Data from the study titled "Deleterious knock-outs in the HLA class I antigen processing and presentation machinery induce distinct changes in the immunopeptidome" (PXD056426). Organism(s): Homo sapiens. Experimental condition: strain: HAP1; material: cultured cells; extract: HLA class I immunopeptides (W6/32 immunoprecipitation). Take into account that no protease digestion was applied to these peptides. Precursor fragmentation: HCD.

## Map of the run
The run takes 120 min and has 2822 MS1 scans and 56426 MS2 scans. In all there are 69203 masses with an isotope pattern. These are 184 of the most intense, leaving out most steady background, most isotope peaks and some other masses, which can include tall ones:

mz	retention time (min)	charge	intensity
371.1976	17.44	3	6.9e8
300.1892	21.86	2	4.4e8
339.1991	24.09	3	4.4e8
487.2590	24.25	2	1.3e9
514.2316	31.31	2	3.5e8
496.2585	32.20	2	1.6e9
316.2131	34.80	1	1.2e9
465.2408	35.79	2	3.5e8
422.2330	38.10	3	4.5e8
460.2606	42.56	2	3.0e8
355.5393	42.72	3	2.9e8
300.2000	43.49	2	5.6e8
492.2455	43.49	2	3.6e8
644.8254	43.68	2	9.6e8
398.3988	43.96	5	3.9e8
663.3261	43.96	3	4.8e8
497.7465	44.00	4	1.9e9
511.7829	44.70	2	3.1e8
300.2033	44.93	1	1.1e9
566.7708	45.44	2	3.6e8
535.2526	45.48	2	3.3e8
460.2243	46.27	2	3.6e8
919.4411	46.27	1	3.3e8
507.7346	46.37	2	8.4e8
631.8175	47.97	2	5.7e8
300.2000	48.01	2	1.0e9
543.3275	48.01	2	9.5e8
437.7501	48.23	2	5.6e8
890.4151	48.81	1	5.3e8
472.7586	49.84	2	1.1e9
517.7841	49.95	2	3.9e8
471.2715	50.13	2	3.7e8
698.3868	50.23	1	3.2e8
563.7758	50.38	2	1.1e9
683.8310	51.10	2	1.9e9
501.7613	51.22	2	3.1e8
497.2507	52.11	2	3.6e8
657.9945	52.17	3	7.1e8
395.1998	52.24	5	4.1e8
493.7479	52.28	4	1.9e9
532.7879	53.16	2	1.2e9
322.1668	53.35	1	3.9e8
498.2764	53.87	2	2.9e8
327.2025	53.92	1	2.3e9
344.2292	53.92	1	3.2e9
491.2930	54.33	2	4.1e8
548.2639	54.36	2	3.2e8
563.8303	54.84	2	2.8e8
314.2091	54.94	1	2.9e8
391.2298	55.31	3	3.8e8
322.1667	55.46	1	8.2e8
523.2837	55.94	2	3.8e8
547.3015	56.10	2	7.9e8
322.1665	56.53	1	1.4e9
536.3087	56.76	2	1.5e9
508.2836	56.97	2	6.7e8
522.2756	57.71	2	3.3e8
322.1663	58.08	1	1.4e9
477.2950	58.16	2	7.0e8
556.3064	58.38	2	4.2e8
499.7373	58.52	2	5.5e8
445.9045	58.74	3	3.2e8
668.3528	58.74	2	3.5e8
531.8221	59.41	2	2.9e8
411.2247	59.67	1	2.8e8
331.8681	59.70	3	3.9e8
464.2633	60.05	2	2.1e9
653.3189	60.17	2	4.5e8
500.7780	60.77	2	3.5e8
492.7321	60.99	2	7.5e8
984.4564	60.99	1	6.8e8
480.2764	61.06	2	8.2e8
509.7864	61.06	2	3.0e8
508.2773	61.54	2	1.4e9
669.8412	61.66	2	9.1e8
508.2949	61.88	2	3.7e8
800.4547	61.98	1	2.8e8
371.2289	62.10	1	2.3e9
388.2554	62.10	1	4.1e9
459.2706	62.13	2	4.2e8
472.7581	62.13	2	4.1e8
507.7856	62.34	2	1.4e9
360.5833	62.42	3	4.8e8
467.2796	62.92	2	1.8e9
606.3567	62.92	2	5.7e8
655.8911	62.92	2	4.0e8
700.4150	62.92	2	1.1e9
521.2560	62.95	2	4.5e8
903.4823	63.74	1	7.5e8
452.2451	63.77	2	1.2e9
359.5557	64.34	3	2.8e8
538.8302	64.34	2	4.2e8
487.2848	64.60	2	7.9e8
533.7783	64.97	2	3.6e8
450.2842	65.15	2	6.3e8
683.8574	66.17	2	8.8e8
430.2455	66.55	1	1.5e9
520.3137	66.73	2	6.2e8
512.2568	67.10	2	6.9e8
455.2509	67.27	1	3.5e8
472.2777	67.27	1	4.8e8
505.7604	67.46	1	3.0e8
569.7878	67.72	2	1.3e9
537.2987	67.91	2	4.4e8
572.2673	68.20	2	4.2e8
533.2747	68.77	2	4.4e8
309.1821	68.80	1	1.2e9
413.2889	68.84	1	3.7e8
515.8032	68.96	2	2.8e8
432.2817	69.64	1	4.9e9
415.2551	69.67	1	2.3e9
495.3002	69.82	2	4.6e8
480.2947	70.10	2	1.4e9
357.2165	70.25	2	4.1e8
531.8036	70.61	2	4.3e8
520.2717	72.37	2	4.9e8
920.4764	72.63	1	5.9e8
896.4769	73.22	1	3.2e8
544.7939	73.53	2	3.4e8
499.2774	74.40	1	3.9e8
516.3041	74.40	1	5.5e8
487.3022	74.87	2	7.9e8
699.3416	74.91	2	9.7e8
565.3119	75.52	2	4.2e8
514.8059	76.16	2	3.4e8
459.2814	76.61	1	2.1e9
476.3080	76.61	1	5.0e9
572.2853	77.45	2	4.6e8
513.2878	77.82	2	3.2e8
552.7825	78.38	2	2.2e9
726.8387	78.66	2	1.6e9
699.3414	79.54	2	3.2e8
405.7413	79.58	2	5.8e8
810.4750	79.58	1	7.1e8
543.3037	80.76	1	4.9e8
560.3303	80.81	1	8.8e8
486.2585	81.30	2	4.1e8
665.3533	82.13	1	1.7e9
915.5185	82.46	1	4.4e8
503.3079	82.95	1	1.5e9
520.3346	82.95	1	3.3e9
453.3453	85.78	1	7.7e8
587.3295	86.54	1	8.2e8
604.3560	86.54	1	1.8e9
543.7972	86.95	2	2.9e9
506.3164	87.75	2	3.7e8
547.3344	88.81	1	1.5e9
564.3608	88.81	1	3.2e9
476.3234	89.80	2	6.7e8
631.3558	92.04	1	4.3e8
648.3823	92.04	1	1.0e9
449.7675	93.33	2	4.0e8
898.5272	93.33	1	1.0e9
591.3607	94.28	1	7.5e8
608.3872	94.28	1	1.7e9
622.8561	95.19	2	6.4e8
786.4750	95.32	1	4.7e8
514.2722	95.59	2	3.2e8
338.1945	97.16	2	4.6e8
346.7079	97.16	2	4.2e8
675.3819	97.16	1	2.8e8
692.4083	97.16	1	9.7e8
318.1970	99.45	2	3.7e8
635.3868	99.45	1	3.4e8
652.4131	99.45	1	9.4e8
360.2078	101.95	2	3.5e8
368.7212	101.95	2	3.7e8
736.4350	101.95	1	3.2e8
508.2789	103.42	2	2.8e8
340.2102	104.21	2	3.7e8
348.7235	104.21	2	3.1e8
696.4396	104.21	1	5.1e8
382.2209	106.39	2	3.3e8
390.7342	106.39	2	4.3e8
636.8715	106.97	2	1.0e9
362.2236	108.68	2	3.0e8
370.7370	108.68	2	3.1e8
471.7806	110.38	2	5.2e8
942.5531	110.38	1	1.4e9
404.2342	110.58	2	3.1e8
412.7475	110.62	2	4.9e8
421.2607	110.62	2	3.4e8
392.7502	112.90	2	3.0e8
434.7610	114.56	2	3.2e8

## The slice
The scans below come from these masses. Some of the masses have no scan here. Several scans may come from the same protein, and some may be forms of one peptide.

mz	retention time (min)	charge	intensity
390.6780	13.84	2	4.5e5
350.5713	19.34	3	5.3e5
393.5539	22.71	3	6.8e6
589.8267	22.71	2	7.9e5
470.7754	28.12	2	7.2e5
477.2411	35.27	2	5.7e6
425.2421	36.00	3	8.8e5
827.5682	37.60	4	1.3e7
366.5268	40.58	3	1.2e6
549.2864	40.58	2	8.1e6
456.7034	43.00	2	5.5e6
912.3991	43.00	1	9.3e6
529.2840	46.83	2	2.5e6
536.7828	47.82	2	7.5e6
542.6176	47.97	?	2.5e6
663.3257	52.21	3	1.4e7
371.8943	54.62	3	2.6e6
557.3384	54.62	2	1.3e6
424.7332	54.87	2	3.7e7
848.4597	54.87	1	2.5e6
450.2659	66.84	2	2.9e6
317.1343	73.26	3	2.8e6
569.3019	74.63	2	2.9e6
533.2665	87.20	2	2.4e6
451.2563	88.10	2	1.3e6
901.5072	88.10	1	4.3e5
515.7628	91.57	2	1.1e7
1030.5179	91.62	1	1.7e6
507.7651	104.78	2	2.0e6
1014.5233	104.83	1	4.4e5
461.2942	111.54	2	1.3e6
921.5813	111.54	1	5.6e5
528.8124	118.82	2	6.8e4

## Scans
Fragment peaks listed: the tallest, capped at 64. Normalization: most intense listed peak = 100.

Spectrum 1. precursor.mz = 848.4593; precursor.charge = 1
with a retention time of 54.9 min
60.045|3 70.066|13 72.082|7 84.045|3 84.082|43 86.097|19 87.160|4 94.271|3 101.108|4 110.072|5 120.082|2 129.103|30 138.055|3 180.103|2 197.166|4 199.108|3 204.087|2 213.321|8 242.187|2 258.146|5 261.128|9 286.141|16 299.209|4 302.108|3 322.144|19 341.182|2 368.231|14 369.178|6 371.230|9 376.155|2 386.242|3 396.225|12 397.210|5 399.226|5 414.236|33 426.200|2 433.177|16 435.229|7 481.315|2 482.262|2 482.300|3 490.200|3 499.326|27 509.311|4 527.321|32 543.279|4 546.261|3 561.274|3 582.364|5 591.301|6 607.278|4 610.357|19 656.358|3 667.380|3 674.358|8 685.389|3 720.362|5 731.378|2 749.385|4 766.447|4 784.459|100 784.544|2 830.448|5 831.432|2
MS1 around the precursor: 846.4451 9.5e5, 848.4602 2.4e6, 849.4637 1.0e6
Fragment matches:
72.082,V immonium
84.082,K-17 immonium
86.097,L/I immonium
101.108,a1
242.187,b2
258.146,y3-64
286.141,internal-LGD
299.209,b3
322.144,y3
371.230,y4-64
376.155,internal-DIM(+15.99)
386.242,a4
396.225,b4-18
397.210,b4-17
399.226,internal-LGDI
414.236,b4
433.177,internal-GDIM(+15.99)
435.229,y4
499.326,a5
509.311,b5-18
527.321,b5
543.279,y6-64
607.278,y6
610.357,b6-64
667.380,b7-64
674.358,b6
720.362,y7
731.378,b7
784.459,parent-64
830.448,parent-18
831.432,parent-17
Candidate peptides:
#1 KLGDIM(+15.99)GV, probability 0.99
From: Pre-mRNA-splicing factor ATP-dependent RNA helicase PRP16 (DHX38, Q92620)

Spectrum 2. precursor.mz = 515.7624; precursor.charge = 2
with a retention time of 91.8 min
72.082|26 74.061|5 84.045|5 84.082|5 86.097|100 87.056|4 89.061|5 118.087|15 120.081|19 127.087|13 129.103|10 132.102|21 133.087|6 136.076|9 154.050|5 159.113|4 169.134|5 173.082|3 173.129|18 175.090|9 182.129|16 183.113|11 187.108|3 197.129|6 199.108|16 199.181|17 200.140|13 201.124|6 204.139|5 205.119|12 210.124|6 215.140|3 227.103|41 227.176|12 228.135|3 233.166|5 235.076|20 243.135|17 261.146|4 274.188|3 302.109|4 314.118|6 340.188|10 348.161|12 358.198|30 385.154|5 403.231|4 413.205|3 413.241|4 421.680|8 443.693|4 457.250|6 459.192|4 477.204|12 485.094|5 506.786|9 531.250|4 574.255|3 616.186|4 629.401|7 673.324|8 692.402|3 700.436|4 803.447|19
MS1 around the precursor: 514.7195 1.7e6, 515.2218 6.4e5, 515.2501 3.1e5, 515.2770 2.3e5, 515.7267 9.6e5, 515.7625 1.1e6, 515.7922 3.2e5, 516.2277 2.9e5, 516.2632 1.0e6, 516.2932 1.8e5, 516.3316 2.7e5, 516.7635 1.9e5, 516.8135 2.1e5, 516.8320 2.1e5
Fragment matches:
72.082,V immonium
84.045,E-18 immonium
86.097,L/I immonium
132.102,y1
235.076,b2
243.135,y2-18
261.146,y2
340.188,y3-18
348.161,b3
358.198,y3
413.205,b4-64
459.192,b4-18
477.204,b4
574.255,b5
673.324,b6
Candidate peptides:
#1 SM(+15.99)LEPVPEL, probability 0.99
From: Ubiquitin conjugation factor E4 B (UBE4B, O95155)

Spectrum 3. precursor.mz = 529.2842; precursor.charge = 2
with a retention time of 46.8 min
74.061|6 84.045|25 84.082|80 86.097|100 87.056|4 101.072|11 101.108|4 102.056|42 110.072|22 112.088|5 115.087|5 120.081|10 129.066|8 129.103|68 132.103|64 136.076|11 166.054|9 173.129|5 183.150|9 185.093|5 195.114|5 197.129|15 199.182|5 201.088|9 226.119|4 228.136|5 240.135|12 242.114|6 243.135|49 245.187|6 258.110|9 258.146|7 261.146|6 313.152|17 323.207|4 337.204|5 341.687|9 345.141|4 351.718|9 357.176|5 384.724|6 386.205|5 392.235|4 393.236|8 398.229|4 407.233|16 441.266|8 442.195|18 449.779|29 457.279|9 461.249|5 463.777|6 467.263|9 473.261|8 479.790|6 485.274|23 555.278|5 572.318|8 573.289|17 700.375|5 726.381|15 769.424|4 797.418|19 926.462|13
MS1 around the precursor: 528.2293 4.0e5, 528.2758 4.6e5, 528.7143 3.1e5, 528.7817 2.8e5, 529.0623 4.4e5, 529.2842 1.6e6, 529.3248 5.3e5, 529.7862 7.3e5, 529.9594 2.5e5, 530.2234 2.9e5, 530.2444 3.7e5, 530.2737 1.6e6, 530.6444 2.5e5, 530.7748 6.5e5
Fragment matches:
84.045,E-18 immonium
84.082,K-17 immonium
86.097,L/I immonium
101.072,Q immonium
101.108,a1
102.056,E immonium
132.103,y1
240.135,b2-18
242.114,internal-PSG
243.135,y2-18
258.110,internal-GAE
258.146,b2
261.146,y2
313.152,internal-PSGA
345.141,internal-SGAE
357.176,internal-EQV
386.205,b3
442.195,internal-PSGAE
457.279,a4
467.263,b4-18
485.274,b4
555.278,y6-18
573.289,y6
726.381,b7
769.424,a8
797.418,b8
926.462,b9
Candidate peptides:
#1 KEQVPSGAEL, probability 0.99
From: LIM domain only protein 7 (LMO7, Q8WWI1)

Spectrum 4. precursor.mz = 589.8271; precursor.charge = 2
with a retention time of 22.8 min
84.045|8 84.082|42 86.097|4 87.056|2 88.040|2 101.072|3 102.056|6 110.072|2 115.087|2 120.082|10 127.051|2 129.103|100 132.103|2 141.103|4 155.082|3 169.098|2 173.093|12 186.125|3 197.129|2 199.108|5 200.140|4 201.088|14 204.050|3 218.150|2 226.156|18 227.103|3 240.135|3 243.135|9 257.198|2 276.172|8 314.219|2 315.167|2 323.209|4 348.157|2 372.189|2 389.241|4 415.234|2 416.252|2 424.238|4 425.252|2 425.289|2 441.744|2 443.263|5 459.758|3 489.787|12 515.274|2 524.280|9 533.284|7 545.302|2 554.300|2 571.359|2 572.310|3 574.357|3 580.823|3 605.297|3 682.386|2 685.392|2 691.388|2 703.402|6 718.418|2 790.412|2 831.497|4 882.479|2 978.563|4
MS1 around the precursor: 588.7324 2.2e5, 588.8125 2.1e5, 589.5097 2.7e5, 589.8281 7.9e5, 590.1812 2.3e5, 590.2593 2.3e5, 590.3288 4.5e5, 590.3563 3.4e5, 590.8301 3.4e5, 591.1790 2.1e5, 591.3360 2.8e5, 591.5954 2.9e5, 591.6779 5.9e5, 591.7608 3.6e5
Fragment matches:
84.045,E-18 immonium
84.082,K-17 immonium
86.097,L/I immonium
102.056,E immonium
120.082,F immonium
132.103,y1
173.093,a2
201.088,b2
243.135,y2-18
314.219,internal-GKK
315.167,internal-KEG
348.157,b3
389.241,y3
416.252,y7^2
443.263,internal-KEGK
459.758,b8^2
489.787,y8^2
515.274,b9-18^2
524.280,b9^2
545.302,y9-18^2
574.357,y5
580.823,parent-18^2
605.297,b5
685.392,y6-18
703.402,y6
790.412,b7
831.497,y7
978.563,y8
Candidate peptides:
#1 AEFKEGKKEL, probability 0.99
From: Cullin-4B (CUL4B, Q13620)

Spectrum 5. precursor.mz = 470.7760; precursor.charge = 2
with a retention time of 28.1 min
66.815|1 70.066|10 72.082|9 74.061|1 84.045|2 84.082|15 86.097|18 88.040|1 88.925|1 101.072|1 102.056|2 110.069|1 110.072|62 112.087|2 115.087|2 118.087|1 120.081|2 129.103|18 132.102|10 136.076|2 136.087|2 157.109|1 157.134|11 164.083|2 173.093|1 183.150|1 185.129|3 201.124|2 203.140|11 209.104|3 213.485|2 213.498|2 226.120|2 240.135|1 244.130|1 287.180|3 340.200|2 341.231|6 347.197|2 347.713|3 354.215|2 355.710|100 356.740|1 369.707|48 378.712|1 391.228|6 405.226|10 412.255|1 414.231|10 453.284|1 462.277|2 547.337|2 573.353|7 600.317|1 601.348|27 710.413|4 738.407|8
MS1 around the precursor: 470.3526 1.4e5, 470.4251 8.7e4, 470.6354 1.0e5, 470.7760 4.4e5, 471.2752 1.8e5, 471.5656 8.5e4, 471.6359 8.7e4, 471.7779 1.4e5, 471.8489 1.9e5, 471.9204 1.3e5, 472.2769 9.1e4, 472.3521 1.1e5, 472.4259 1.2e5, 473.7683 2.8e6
Fragment matches:
70.066,P immonium
86.097,L/I immonium
110.072,H immonium
112.087,R-17 immonium
132.102,y1
136.076,Y immonium
157.134,a2
185.129,b2
203.140,y2
209.104,internal-HA
340.200,y3
341.231,b3
369.707,b6^2
378.712,y6^2
405.226,b7^2
573.353,a5
600.317,y5
601.348,b5
710.413,a6
738.407,b6
Candidate peptides:
#1 AIRPYHAL, probability 0.95
From: GATOR1 complex protein NPRL3 (NPRL3, Q12980)

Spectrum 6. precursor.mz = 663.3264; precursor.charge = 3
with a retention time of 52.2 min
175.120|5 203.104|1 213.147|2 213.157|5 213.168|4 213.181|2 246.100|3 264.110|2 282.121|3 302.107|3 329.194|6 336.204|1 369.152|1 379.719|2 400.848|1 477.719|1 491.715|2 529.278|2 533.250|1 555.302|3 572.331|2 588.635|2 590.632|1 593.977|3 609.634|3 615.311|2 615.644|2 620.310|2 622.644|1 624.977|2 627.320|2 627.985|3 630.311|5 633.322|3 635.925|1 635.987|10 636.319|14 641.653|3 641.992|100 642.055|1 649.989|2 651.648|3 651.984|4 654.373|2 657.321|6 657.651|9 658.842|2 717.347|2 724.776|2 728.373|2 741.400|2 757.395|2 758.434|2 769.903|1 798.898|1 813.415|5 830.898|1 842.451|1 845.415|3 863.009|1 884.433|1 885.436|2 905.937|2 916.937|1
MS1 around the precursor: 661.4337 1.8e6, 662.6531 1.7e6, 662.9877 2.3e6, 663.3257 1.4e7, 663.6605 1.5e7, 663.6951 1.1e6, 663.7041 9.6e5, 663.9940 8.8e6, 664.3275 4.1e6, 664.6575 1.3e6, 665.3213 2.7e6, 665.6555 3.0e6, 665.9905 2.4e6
Fragment matches: none
Candidate peptides: not identified

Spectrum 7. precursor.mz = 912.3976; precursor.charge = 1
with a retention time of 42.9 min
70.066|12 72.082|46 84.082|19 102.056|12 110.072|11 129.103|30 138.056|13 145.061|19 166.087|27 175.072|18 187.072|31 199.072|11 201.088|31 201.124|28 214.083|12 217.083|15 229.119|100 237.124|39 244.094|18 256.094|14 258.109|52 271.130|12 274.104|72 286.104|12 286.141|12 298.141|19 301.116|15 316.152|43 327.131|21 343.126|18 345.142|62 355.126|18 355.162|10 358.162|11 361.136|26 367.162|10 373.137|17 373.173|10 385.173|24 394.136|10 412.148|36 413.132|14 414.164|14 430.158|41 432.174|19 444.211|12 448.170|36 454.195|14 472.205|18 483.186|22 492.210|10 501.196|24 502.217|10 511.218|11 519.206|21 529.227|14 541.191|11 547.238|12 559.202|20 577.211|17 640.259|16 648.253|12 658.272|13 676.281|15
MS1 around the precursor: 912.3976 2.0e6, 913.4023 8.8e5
Fragment matches:
72.082,V immonium
102.056,E immonium
166.087,y1
201.124,a2
229.119,b2
237.124,y2
256.094,internal-SGE-18
258.109,internal-GEA
274.104,internal-SGE
316.152,b3
345.142,internal-SGEA
361.136,internal-SSGE
385.173,b4-18
472.205,b5-18
492.210,y5-18
529.227,b6-18
547.238,b6
658.272,b7-18
676.281,b7
Candidate peptides:
#1 VESSSGEAF, probability 0.99
From: Alpha-2-HS-glycoprotein (AHSG, P12763, Bos taurus), a common contaminant

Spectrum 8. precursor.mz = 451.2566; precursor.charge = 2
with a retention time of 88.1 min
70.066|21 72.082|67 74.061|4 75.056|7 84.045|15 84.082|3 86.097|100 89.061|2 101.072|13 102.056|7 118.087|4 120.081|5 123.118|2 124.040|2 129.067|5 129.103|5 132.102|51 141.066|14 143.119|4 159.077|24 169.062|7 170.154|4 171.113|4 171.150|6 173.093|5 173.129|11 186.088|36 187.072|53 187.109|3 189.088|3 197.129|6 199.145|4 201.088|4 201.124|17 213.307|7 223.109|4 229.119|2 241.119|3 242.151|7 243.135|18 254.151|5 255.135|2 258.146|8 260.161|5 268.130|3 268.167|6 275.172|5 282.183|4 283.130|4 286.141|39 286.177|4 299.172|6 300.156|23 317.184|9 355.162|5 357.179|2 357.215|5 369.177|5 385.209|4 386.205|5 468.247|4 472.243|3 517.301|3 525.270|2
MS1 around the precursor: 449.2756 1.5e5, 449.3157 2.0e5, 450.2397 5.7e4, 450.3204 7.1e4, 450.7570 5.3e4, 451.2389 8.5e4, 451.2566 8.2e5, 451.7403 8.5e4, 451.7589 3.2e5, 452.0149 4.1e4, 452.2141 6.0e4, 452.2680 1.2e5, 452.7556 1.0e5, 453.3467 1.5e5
Fragment matches:
72.082,V immonium
84.045,E-18 immonium
86.097,L/I immonium
101.072,Q immonium
102.056,E immonium
132.102,y1
143.119,internal-IG-28
159.077,a2
169.062,b2-18
171.113,internal-IG
171.150,internal-VV-28
173.129,internal-SI-28
186.088,internal-GQ
187.072,b2
187.109,internal-VS
199.145,internal-VV
201.124,internal-SI
229.119,internal-EV
242.151,y2-18
243.135,y2-17
258.146,a3
260.161,y2
268.130,b3-18
268.167,internal-VVS-18
286.141,b3
286.177,internal-VVS
299.172,y3-18
300.156,y3-17
317.184,y3
357.215,a4
385.209,b4
386.205,internal-SIGQ
472.243,b5
517.301,y5
Candidate peptides:
#1 GEVVSIGQL, probability 0.99
From: Helicase SRCAP (SRCAP, Q6ZRS2)

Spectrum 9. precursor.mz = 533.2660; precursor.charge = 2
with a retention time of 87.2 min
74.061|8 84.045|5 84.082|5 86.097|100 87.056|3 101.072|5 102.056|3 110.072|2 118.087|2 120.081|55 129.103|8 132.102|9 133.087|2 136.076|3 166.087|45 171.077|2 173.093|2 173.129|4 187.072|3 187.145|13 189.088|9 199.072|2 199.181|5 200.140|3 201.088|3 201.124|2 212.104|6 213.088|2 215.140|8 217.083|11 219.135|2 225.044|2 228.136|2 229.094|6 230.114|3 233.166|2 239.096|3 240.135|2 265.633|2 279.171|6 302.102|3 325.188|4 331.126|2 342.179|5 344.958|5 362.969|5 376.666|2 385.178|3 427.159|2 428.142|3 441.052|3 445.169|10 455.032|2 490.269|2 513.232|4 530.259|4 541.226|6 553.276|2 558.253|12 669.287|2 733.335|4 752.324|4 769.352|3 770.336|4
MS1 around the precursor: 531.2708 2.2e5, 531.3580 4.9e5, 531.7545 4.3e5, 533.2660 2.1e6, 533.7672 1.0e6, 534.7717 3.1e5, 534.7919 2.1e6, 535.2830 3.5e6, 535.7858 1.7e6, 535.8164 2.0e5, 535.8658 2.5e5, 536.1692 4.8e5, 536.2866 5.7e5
Fragment matches:
74.061,T immonium
84.045,E-18 immonium
86.097,L/I immonium
87.056,N immonium
101.072,Q immonium
102.056,E immonium
120.081,F immonium
166.087,y1
187.145,internal-TI-28
189.088,a2
199.072,b2-18
200.140,internal-NI-28
212.104,internal-QT-18
215.140,internal-TI
217.083,b2
228.136,internal-NI
229.094,internal-NN
230.114,internal-QT
279.171,y2
331.126,b3
342.179,internal-NNI
427.159,b4-18
428.142,b4-17
445.169,b4
490.269,y4-18
530.259,a5
541.226,b5-17
558.253,b5
669.287,b6-17
769.352,b7-18
770.336,b7-17
Candidate peptides:
#1 SENNIQTIF, probability 0.99
From: Integrin beta-1 (ITGB1, P05556)

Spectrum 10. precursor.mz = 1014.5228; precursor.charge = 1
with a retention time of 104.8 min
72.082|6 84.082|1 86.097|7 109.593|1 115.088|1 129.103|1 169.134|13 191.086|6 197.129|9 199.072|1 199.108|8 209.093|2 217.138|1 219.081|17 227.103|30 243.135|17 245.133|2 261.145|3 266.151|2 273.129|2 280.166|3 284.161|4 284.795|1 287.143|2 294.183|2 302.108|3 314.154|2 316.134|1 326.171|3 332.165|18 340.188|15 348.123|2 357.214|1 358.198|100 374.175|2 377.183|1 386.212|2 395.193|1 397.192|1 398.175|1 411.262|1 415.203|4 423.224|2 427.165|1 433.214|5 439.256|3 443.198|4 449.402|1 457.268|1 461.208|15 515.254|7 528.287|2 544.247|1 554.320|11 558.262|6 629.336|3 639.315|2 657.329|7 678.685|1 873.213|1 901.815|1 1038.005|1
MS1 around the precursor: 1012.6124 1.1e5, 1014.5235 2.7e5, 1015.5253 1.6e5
Compared with scan 2, this peptide measures about 15.99 Da lighter. Shared peaks include scan 2's y2 and y3. Moved by the same mass: scan 2's b2 to 219.081, b3 to 332.165, b4 to 461.208, b5 to 558.262, b6 to 657.329.
Fragment matches:
72.082,V immonium
86.097,L/I immonium
169.134,internal-PV-28
191.086,a2
197.129,internal-PV
199.108,internal-EP-28
209.093,internal-EP-18
217.138,internal-ML-28
219.081,b2
227.103,internal-EP
243.135,y2-18
245.133,internal-ML
261.145,y2
294.183,internal-PVP
326.171,internal-EPV
332.165,b3
340.188,y3-18
358.198,y3
374.175,internal-MLE
423.224,internal-EPVP
433.214,a4
439.256,y4-18
443.198,b4-18
457.268,y4
461.208,b4
554.320,y5
558.262,b5
629.336,a6
639.315,b6-18
657.329,b6
Candidate peptides:
#1 SMLEPVPEL, probability 0.99
From: Ubiquitin conjugation factor E4 B (UBE4B, O95155)

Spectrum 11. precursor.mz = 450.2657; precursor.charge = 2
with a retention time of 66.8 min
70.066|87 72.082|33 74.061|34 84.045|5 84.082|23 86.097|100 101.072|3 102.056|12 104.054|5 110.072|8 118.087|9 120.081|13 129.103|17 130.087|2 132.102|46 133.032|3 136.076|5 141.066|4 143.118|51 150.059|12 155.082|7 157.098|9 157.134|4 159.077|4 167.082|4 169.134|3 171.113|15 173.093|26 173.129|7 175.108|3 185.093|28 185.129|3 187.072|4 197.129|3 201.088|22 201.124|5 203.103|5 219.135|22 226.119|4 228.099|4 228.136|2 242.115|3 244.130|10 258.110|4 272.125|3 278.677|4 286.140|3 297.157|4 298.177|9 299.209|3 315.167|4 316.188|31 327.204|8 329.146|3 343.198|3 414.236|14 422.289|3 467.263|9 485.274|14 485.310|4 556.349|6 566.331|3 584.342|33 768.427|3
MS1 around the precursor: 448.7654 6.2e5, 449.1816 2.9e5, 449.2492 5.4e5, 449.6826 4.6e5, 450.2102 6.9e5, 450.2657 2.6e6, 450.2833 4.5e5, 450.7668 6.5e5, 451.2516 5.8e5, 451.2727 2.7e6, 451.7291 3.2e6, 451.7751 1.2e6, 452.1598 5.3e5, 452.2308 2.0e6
Fragment matches:
70.066,P immonium
72.082,V immonium
84.045,Q-17 immonium
84.082,K-17 immonium
86.097,L/I immonium
101.072,Q immonium
132.102,y1
157.098,internal-PS-28
167.082,internal-PS-18
169.134,internal-VP-28
185.093,internal-PS
197.129,internal-VP
201.124,y2-18
219.135,y2
226.119,b2-18
244.130,b2
298.177,y3-18
316.188,y3
467.263,b4-18
485.274,b4
556.349,a5
566.331,b5-18
584.342,b5
768.427,b7
Candidate peptides:
#1 KDQIVPSL, probability 0.55
#2 GLDKAVPSL, probability 0.35

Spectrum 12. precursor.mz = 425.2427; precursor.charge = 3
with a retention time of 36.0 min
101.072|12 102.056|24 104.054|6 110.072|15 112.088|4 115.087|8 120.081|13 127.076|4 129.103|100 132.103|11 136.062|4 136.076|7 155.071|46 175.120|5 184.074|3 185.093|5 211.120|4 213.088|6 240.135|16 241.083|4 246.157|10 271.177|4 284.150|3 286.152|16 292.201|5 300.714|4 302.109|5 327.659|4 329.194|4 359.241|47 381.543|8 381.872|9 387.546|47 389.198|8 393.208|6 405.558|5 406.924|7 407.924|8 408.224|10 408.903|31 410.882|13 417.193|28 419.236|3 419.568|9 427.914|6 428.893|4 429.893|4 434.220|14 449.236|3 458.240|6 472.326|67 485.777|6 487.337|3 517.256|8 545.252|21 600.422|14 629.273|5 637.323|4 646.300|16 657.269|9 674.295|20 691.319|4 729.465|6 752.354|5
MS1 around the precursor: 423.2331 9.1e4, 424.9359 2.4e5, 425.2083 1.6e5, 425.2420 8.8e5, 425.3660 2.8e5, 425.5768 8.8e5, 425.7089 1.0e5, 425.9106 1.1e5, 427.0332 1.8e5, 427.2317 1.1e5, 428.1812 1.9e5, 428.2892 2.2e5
Fragment matches:
101.072,Q immonium
102.056,E immonium
104.054,M immonium
112.088,R-17 immonium
132.103,y1
271.177,y2-17
286.152,b2
292.201,y5-17^2
300.714,y5^2
359.241,y3
389.198,a3
417.193,b3
419.236,parent-18^3
419.568,parent-17^3
449.236,b7-18^2
458.240,b7^2
472.326,y4
485.777,y8-18^2
517.256,a4
545.252,b4
600.422,y5
646.300,a5
657.269,b5-17
674.295,b5
729.465,y6
Candidate peptides:
#1 REMQEKLARL, probability 0.99
From: Coiled-coil domain-containing protein 28B (CCDC28B, Q9BUN5)

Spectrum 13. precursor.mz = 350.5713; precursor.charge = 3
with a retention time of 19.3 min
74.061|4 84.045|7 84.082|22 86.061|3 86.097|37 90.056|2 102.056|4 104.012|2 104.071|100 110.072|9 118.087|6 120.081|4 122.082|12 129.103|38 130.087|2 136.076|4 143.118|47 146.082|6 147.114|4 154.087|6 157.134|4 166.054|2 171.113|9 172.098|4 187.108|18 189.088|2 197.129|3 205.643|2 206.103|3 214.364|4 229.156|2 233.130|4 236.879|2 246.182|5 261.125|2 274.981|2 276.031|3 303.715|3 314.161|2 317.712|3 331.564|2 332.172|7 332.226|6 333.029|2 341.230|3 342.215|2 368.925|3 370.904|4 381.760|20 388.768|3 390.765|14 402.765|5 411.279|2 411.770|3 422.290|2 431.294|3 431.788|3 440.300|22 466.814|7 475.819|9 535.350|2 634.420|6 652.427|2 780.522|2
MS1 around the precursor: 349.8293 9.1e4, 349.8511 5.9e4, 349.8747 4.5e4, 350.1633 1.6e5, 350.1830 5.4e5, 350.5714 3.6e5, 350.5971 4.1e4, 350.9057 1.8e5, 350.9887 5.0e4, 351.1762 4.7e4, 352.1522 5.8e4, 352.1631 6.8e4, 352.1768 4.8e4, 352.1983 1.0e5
Fragment matches:
84.082,K-17 immonium
86.097,L/I immonium
110.072,H immonium
118.087,y1
143.118,a2
171.113,b2
229.156,y2-17
246.182,y2
331.564,y8^3
390.765,y6^2
402.765,b7^2
431.788,y7-17^2
440.300,y7^2
466.814,b8^2
535.350,internal-KRLH
652.427,y5
780.522,y6
Candidate peptides:
#1 GLVKRLHKV, probability 0.99
From: Helicase SRCAP (SRCAP, Q6ZRS2)

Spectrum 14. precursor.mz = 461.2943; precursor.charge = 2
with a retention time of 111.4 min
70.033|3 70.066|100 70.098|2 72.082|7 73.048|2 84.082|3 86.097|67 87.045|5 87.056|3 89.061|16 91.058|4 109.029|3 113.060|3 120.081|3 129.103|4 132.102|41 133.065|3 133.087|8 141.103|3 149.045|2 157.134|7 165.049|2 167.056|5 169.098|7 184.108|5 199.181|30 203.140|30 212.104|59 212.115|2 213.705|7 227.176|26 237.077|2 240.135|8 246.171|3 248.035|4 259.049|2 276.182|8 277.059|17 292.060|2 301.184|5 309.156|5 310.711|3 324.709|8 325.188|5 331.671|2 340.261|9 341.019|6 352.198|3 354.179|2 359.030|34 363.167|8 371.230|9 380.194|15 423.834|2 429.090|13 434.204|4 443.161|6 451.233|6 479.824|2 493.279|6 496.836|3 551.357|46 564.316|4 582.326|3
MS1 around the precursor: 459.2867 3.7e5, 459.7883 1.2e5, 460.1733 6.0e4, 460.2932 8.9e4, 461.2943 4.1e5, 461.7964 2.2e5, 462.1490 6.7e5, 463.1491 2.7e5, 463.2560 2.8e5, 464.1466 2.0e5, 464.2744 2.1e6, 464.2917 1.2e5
Fragment matches:
70.066,P immonium
86.097,L/I immonium
87.056,N immonium
132.102,y1
141.103,internal-PA-28
169.098,internal-PA
184.108,internal-PN-28
199.181,a2
203.140,y2
212.104,internal-PN
227.176,b2
240.135,internal-PAA
309.156,internal-PNP
325.188,internal-IPN
340.261,b3
354.179,internal-NPAA
371.230,y4
380.194,internal-PNPA
451.233,internal-PNPAA
551.357,b5
582.326,y6
Candidate peptides:
#1 IIIPNPAAL, probability 0.95
From: Zinc finger protein GLIS2 (GLIS2, Q9BZE0)

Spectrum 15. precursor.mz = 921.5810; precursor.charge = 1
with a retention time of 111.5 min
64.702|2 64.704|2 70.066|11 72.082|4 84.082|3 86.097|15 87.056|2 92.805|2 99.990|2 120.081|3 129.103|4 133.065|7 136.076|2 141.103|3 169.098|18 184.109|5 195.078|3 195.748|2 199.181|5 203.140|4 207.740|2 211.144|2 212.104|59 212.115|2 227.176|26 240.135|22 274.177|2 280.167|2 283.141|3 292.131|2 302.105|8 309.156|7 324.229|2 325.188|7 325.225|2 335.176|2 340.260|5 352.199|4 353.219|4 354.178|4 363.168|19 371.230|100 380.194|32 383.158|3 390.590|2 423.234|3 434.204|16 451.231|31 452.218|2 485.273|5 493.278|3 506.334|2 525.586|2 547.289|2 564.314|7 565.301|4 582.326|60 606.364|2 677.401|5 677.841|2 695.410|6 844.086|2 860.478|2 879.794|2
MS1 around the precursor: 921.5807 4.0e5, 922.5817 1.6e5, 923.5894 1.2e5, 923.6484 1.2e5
Same neutral mass as scan 14, at another charge and at about the same time. Recurring here: scan 14's b2, b3, y2, y4 and y6.
Fragment matches:
70.066,P immonium
86.097,L/I immonium
87.056,N immonium
141.103,internal-PA-28
169.098,internal-PA
184.109,internal-PN-28
199.181,a2
203.140,y2
211.144,internal-IP
212.104,internal-PN
227.176,b2
240.135,internal-PAA
274.177,y3
283.141,internal-NPA
309.156,internal-PNP
324.229,internal-IIP
325.188,internal-IPN
340.260,b3
353.219,y4-18
354.178,internal-NPAA
371.230,y4
380.194,internal-PNPA
451.231,internal-PNPAA
485.273,y5
565.301,y6-17
582.326,y6
695.410,y7
Candidate peptides:
#1 IIIPNPAAL, probability 0.99
From: Zinc finger protein GLIS2 (GLIS2, Q9BZE0)

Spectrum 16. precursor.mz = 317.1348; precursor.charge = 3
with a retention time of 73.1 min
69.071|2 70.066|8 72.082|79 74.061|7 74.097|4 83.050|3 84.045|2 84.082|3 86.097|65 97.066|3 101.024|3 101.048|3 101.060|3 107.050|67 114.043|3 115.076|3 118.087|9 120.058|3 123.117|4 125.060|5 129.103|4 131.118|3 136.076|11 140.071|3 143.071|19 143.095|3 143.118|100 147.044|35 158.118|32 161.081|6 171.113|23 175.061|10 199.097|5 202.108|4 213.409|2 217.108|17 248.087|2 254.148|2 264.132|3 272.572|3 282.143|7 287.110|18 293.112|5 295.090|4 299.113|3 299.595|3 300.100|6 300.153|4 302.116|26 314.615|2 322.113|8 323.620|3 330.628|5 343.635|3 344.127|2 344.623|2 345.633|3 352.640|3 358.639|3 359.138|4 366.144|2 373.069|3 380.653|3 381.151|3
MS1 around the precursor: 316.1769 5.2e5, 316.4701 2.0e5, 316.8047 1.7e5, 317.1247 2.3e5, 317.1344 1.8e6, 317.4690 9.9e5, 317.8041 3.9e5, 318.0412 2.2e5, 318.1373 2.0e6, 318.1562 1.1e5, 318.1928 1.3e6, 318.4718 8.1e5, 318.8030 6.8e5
Fragment matches: none
Candidate peptides: no confident match

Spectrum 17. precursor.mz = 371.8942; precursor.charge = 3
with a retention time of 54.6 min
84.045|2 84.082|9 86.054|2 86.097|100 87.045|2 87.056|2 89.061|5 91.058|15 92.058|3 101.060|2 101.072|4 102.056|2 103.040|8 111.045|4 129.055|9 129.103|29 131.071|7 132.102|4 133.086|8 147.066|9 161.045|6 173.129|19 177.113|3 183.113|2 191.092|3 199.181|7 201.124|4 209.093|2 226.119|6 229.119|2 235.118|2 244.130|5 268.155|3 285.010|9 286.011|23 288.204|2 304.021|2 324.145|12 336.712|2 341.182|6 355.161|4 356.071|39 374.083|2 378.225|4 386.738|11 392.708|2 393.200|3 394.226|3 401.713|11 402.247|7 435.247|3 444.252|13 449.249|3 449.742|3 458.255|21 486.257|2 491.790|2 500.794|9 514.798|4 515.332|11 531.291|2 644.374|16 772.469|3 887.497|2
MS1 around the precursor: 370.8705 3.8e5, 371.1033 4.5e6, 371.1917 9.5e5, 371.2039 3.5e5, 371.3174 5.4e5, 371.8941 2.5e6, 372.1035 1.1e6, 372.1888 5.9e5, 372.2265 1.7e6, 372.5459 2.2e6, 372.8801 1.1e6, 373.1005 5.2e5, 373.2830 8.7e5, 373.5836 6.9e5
Fragment matches:
84.045,E-18 immonium
84.082,K-17 immonium
86.097,L/I immonium
87.056,N immonium
102.056,E immonium
132.102,y1
199.181,a2
288.204,y2
378.225,y6-17^2
386.738,y6^2
402.247,y3
435.247,y7-18^2
444.252,y7^2
486.257,internal-LDKE
491.790,b8^2
500.794,y8^2
515.332,y4
644.374,y5
772.469,y6
887.497,y7
Candidate peptides:
#1 ILDKEINRL, probability 0.99
From: Structural maintenance of chromosomes protein 6 (SMC6, Q96SB8)

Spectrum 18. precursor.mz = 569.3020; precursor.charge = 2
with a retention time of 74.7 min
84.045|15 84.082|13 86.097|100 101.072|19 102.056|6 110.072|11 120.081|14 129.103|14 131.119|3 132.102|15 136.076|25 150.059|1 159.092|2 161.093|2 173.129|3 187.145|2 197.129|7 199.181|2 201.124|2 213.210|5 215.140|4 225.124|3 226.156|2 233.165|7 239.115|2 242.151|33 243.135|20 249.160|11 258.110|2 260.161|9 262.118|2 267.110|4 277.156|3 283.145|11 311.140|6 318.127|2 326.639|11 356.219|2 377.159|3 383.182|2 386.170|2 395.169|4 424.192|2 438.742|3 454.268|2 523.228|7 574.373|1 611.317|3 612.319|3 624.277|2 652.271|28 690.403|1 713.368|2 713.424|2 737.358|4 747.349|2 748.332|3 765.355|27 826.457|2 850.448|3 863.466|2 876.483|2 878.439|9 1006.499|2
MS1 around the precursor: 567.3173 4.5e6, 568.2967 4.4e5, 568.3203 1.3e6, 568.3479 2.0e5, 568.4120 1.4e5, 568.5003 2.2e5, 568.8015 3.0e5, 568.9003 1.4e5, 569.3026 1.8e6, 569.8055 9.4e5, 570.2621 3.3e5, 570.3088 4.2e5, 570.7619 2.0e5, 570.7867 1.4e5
Fragment matches:
84.045,E-18 immonium
86.097,L/I immonium
101.072,Q immonium
102.056,E immonium
110.072,H immonium
132.102,y1
239.115,a2
242.151,y2-18
243.135,y2-17
258.110,internal-EQ
260.161,y2
262.118,b4^2
267.110,b2
318.127,b5-17^2
326.639,b5^2
356.219,y3-17
377.159,b3-18
383.182,b6^2
386.170,internal-EQQ
395.169,b3
523.228,b4
624.277,a5
652.271,b5
737.358,a6
747.349,b6-18
748.332,b6-17
765.355,b6
850.448,a7
878.439,b7
1006.499,b8
Candidate peptides:
#1 HEQQELLQL, probability 0.99
From: Zinc finger protein GLIS2 (GLIS2, Q9BZE0)

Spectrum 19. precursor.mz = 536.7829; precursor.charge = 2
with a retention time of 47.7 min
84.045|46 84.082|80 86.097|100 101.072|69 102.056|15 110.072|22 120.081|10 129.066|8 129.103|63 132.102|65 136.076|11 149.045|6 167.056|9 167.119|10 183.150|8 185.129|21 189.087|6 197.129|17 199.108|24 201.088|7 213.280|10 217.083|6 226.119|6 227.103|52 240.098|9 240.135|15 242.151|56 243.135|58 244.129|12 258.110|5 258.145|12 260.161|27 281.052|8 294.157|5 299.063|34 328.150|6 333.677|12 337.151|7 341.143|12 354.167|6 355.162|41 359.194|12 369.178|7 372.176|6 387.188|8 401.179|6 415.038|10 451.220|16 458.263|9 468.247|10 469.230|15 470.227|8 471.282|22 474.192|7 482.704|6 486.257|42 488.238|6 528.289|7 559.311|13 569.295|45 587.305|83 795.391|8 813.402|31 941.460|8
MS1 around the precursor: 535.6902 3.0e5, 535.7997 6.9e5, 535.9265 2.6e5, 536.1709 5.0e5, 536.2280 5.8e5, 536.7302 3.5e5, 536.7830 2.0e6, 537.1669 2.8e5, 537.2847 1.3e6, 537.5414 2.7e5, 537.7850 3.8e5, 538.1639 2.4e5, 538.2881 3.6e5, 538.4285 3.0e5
Fragment matches:
84.045,E-18 immonium
84.082,K-17 immonium
86.097,L/I immonium
101.072,Q immonium
102.056,E immonium
132.102,y1
199.108,internal-TP
227.103,internal-PE
240.098,internal-EQ-18
240.135,b2-18
242.151,y2-18
243.135,y2-17
258.110,internal-EQ
258.145,b2
260.161,y2
294.157,b5^2
328.150,internal-TPE
333.677,b6-18^2
337.151,internal-PEQ-18
355.162,internal-PEQ
359.194,a3
369.178,b3-18
372.176,y3-17
387.188,b3
458.263,a4
468.247,b4-18
469.230,b4-17
486.257,b4
559.311,a5
569.295,b5-18
587.305,b5
795.391,b7-18
813.402,b7
941.460,b8
Candidate peptides:
#1 KEEVTPEQL, probability 0.99
From: Probable U3 small nucleolar RNA-associated protein 11 (UTP11, Q9Y3A2)

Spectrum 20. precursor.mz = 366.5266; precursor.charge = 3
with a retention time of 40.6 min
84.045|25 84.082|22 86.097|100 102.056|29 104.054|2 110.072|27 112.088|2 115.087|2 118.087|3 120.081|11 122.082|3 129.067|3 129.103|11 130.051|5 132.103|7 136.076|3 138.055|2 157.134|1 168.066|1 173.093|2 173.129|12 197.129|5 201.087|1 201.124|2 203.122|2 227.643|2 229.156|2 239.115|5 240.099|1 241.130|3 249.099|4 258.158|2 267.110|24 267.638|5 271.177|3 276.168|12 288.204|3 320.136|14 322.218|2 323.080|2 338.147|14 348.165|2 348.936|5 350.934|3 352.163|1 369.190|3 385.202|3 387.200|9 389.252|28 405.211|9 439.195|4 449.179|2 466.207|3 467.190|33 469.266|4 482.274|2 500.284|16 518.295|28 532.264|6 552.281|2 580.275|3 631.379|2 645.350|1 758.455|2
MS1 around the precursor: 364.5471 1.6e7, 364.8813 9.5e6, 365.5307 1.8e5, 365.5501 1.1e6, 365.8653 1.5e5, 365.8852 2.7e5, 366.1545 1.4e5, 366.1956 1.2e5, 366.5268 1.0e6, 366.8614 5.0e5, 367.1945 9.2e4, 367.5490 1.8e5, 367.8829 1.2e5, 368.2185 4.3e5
Fragment matches:
84.045,E-18 immonium
86.097,L/I immonium
102.056,E immonium
110.072,H immonium
112.088,R-17 immonium
132.103,y1
173.093,internal-EA-28
201.087,internal-EA
239.115,a2
249.099,b2-18
258.158,internal-TR
267.110,b2
271.177,y2-17
288.204,y2
320.136,b3-18
338.147,b3
369.190,internal-ETR-18
387.200,internal-ETR
389.252,y3
439.195,a4
449.179,b4-18
467.190,b4
500.284,y4-18
518.295,y4
552.281,a5
580.275,b5
631.379,y5
Candidate peptides:
#1 HEAEIETRI, probability 0.99
From: Helicase SRCAP (SRCAP, Q6ZRS2)

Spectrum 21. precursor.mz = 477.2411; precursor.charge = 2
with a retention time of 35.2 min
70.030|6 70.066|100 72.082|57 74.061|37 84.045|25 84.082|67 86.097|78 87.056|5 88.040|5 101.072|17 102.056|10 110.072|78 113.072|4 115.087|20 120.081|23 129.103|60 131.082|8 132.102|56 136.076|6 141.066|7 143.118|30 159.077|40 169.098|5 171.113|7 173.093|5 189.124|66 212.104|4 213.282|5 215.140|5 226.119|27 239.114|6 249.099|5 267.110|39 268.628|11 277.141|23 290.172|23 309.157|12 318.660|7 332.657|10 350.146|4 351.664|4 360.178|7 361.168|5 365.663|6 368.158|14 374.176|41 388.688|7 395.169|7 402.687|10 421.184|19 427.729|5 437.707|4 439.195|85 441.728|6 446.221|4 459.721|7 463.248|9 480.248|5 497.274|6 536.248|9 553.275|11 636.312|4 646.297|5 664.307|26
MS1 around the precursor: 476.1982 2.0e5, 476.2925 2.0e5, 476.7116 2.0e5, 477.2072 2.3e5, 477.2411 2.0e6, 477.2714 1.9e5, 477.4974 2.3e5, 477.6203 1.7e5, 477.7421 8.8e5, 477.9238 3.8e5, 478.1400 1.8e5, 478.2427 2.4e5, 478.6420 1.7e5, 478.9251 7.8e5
Fragment matches:
70.066,P immonium
74.061,T immonium
84.045,E-18 immonium
86.097,L/I immonium
101.072,Q immonium
102.056,E immonium
110.072,H immonium
131.082,internal-TG-28
132.102,y1
141.066,internal-TG-18
159.077,internal-TG
169.098,internal-AP
171.113,y2-18
173.093,internal-TA
189.124,y2
226.119,internal-PQ
239.114,a2
249.099,b2-18
267.110,b2
268.628,b5^2
290.172,y3
332.657,b6^2
350.146,b3-18
368.158,b3
374.176,b7-18^2
402.687,b8-18^2
421.184,b4-18
439.195,b4
497.274,y5-18
536.248,b5
636.312,a6
646.297,b6-18
664.307,b6
Candidate peptides:
#1 HETAPQTGL, probability 0.99
From: Transport and Golgi organization protein 6 homolog (TANGO6, Q9C0B7)

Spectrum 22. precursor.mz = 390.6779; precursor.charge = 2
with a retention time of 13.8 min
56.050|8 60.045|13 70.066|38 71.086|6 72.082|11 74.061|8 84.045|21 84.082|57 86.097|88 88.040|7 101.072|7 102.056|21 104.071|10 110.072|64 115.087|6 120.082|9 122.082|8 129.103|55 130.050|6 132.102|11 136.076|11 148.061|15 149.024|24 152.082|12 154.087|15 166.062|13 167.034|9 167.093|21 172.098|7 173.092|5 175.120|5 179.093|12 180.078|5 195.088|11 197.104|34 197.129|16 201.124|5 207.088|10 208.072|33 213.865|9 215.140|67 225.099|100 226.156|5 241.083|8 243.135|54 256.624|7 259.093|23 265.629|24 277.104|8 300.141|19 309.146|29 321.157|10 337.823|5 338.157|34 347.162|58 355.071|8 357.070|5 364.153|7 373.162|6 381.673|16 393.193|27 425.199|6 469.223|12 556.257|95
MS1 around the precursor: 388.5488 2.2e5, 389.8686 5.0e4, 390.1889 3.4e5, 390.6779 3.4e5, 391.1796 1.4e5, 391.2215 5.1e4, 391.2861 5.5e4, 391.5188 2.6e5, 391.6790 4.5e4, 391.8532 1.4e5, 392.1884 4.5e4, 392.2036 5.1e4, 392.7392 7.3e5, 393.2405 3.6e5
Fragment matches: none
Candidate peptides: unassigned

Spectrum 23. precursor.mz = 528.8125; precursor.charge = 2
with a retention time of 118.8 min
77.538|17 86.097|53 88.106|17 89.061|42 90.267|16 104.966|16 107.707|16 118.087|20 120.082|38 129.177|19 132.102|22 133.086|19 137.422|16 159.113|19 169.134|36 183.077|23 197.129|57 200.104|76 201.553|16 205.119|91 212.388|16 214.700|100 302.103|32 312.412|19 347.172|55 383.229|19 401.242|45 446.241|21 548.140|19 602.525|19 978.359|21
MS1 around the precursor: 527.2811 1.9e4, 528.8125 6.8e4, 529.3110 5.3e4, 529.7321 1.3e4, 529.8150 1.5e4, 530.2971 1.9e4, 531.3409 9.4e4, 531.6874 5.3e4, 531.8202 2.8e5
Fragment matches:
86.097,L/I immonium
118.087,y1
120.082,F immonium
169.134,internal-VP-28
183.077,b2-17
197.129,internal-VP
200.104,b2
205.119,y2
347.172,b3
383.229,y4-18
401.242,y4
446.241,b4
Candidate peptides:
#1 AQFVPLPVSV, probability 0.98
From: Alpha-2-HS-glycoprotein (AHSG, P12763, Bos taurus), a common contaminant

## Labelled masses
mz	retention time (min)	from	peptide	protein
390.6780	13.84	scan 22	no label	-
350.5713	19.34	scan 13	GLVKRLHKV	SRCAP
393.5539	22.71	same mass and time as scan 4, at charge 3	AEFKEGKKEL	CUL4B
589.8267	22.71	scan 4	AEFKEGKKEL	CUL4B
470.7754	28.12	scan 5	AIRPYHAL	NPRL3
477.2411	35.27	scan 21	HETAPQTGL	TANGO6
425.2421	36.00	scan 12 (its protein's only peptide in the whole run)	REMQEKLARL	CCDC28B (rests on one peptide)
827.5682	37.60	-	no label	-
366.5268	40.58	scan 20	HEAEIETRI	SRCAP
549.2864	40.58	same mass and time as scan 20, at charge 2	HEAEIETRI	SRCAP
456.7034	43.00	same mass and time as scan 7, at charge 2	VESSSGEAF	AHSG of Bos taurus, a contaminant
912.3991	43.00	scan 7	VESSSGEAF	AHSG of Bos taurus, a contaminant
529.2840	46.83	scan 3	KEQVPSGAEL	LMO7
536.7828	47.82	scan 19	KEEVTPEQL	UTP11
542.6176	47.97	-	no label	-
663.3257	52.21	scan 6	no label	-
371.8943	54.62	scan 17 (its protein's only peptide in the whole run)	ILDKEINRL	SMC6 (rests on one peptide)
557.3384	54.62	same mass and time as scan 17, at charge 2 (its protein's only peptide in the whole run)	ILDKEINRL	SMC6 (rests on one peptide)
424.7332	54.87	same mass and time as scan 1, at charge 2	KLGDIM(+15.99)GV	DHX38
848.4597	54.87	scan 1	KLGDIM(+15.99)GV	DHX38
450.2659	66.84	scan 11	KDQIVPSL (uncertain)	-
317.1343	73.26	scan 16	no label	-
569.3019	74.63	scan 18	HEQQELLQL	GLIS2
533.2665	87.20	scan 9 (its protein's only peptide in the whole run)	SENNIQTIF	ITGB1 (rests on one peptide)
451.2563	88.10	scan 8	GEVVSIGQL	SRCAP
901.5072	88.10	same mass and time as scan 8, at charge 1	GEVVSIGQL	SRCAP
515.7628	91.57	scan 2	SM(+15.99)LEPVPEL	UBE4B
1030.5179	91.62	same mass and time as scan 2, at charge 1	SM(+15.99)LEPVPEL	UBE4B
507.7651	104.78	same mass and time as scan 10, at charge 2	SMLEPVPEL	UBE4B
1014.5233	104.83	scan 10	SMLEPVPEL	UBE4B
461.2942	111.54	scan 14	IIIPNPAAL	GLIS2
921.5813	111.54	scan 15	IIIPNPAAL	GLIS2
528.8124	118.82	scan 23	AQFVPLPVSV	AHSG of Bos taurus, a contaminant

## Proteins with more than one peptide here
- Scans 7 and 23: 2 peptides of Alpha-2-HS-glycoprotein (AHSG, P12763, Bos taurus), a common contaminant. These scans cover residues 188-197 and 321-329 of its 359 residues.
- Scans 8, 13 and 20: 3 peptides of Helicase SRCAP (SRCAP, Q6ZRS2). These scans cover residues 102-110, 824-832 and 1182-1190 of its 3230 residues.
- Scans 14, 15 and 18: 2 peptides of Zinc finger protein GLIS2 (GLIS2, Q9BZE0). These scans cover residues 323-331 and 353-361 of its 524 residues.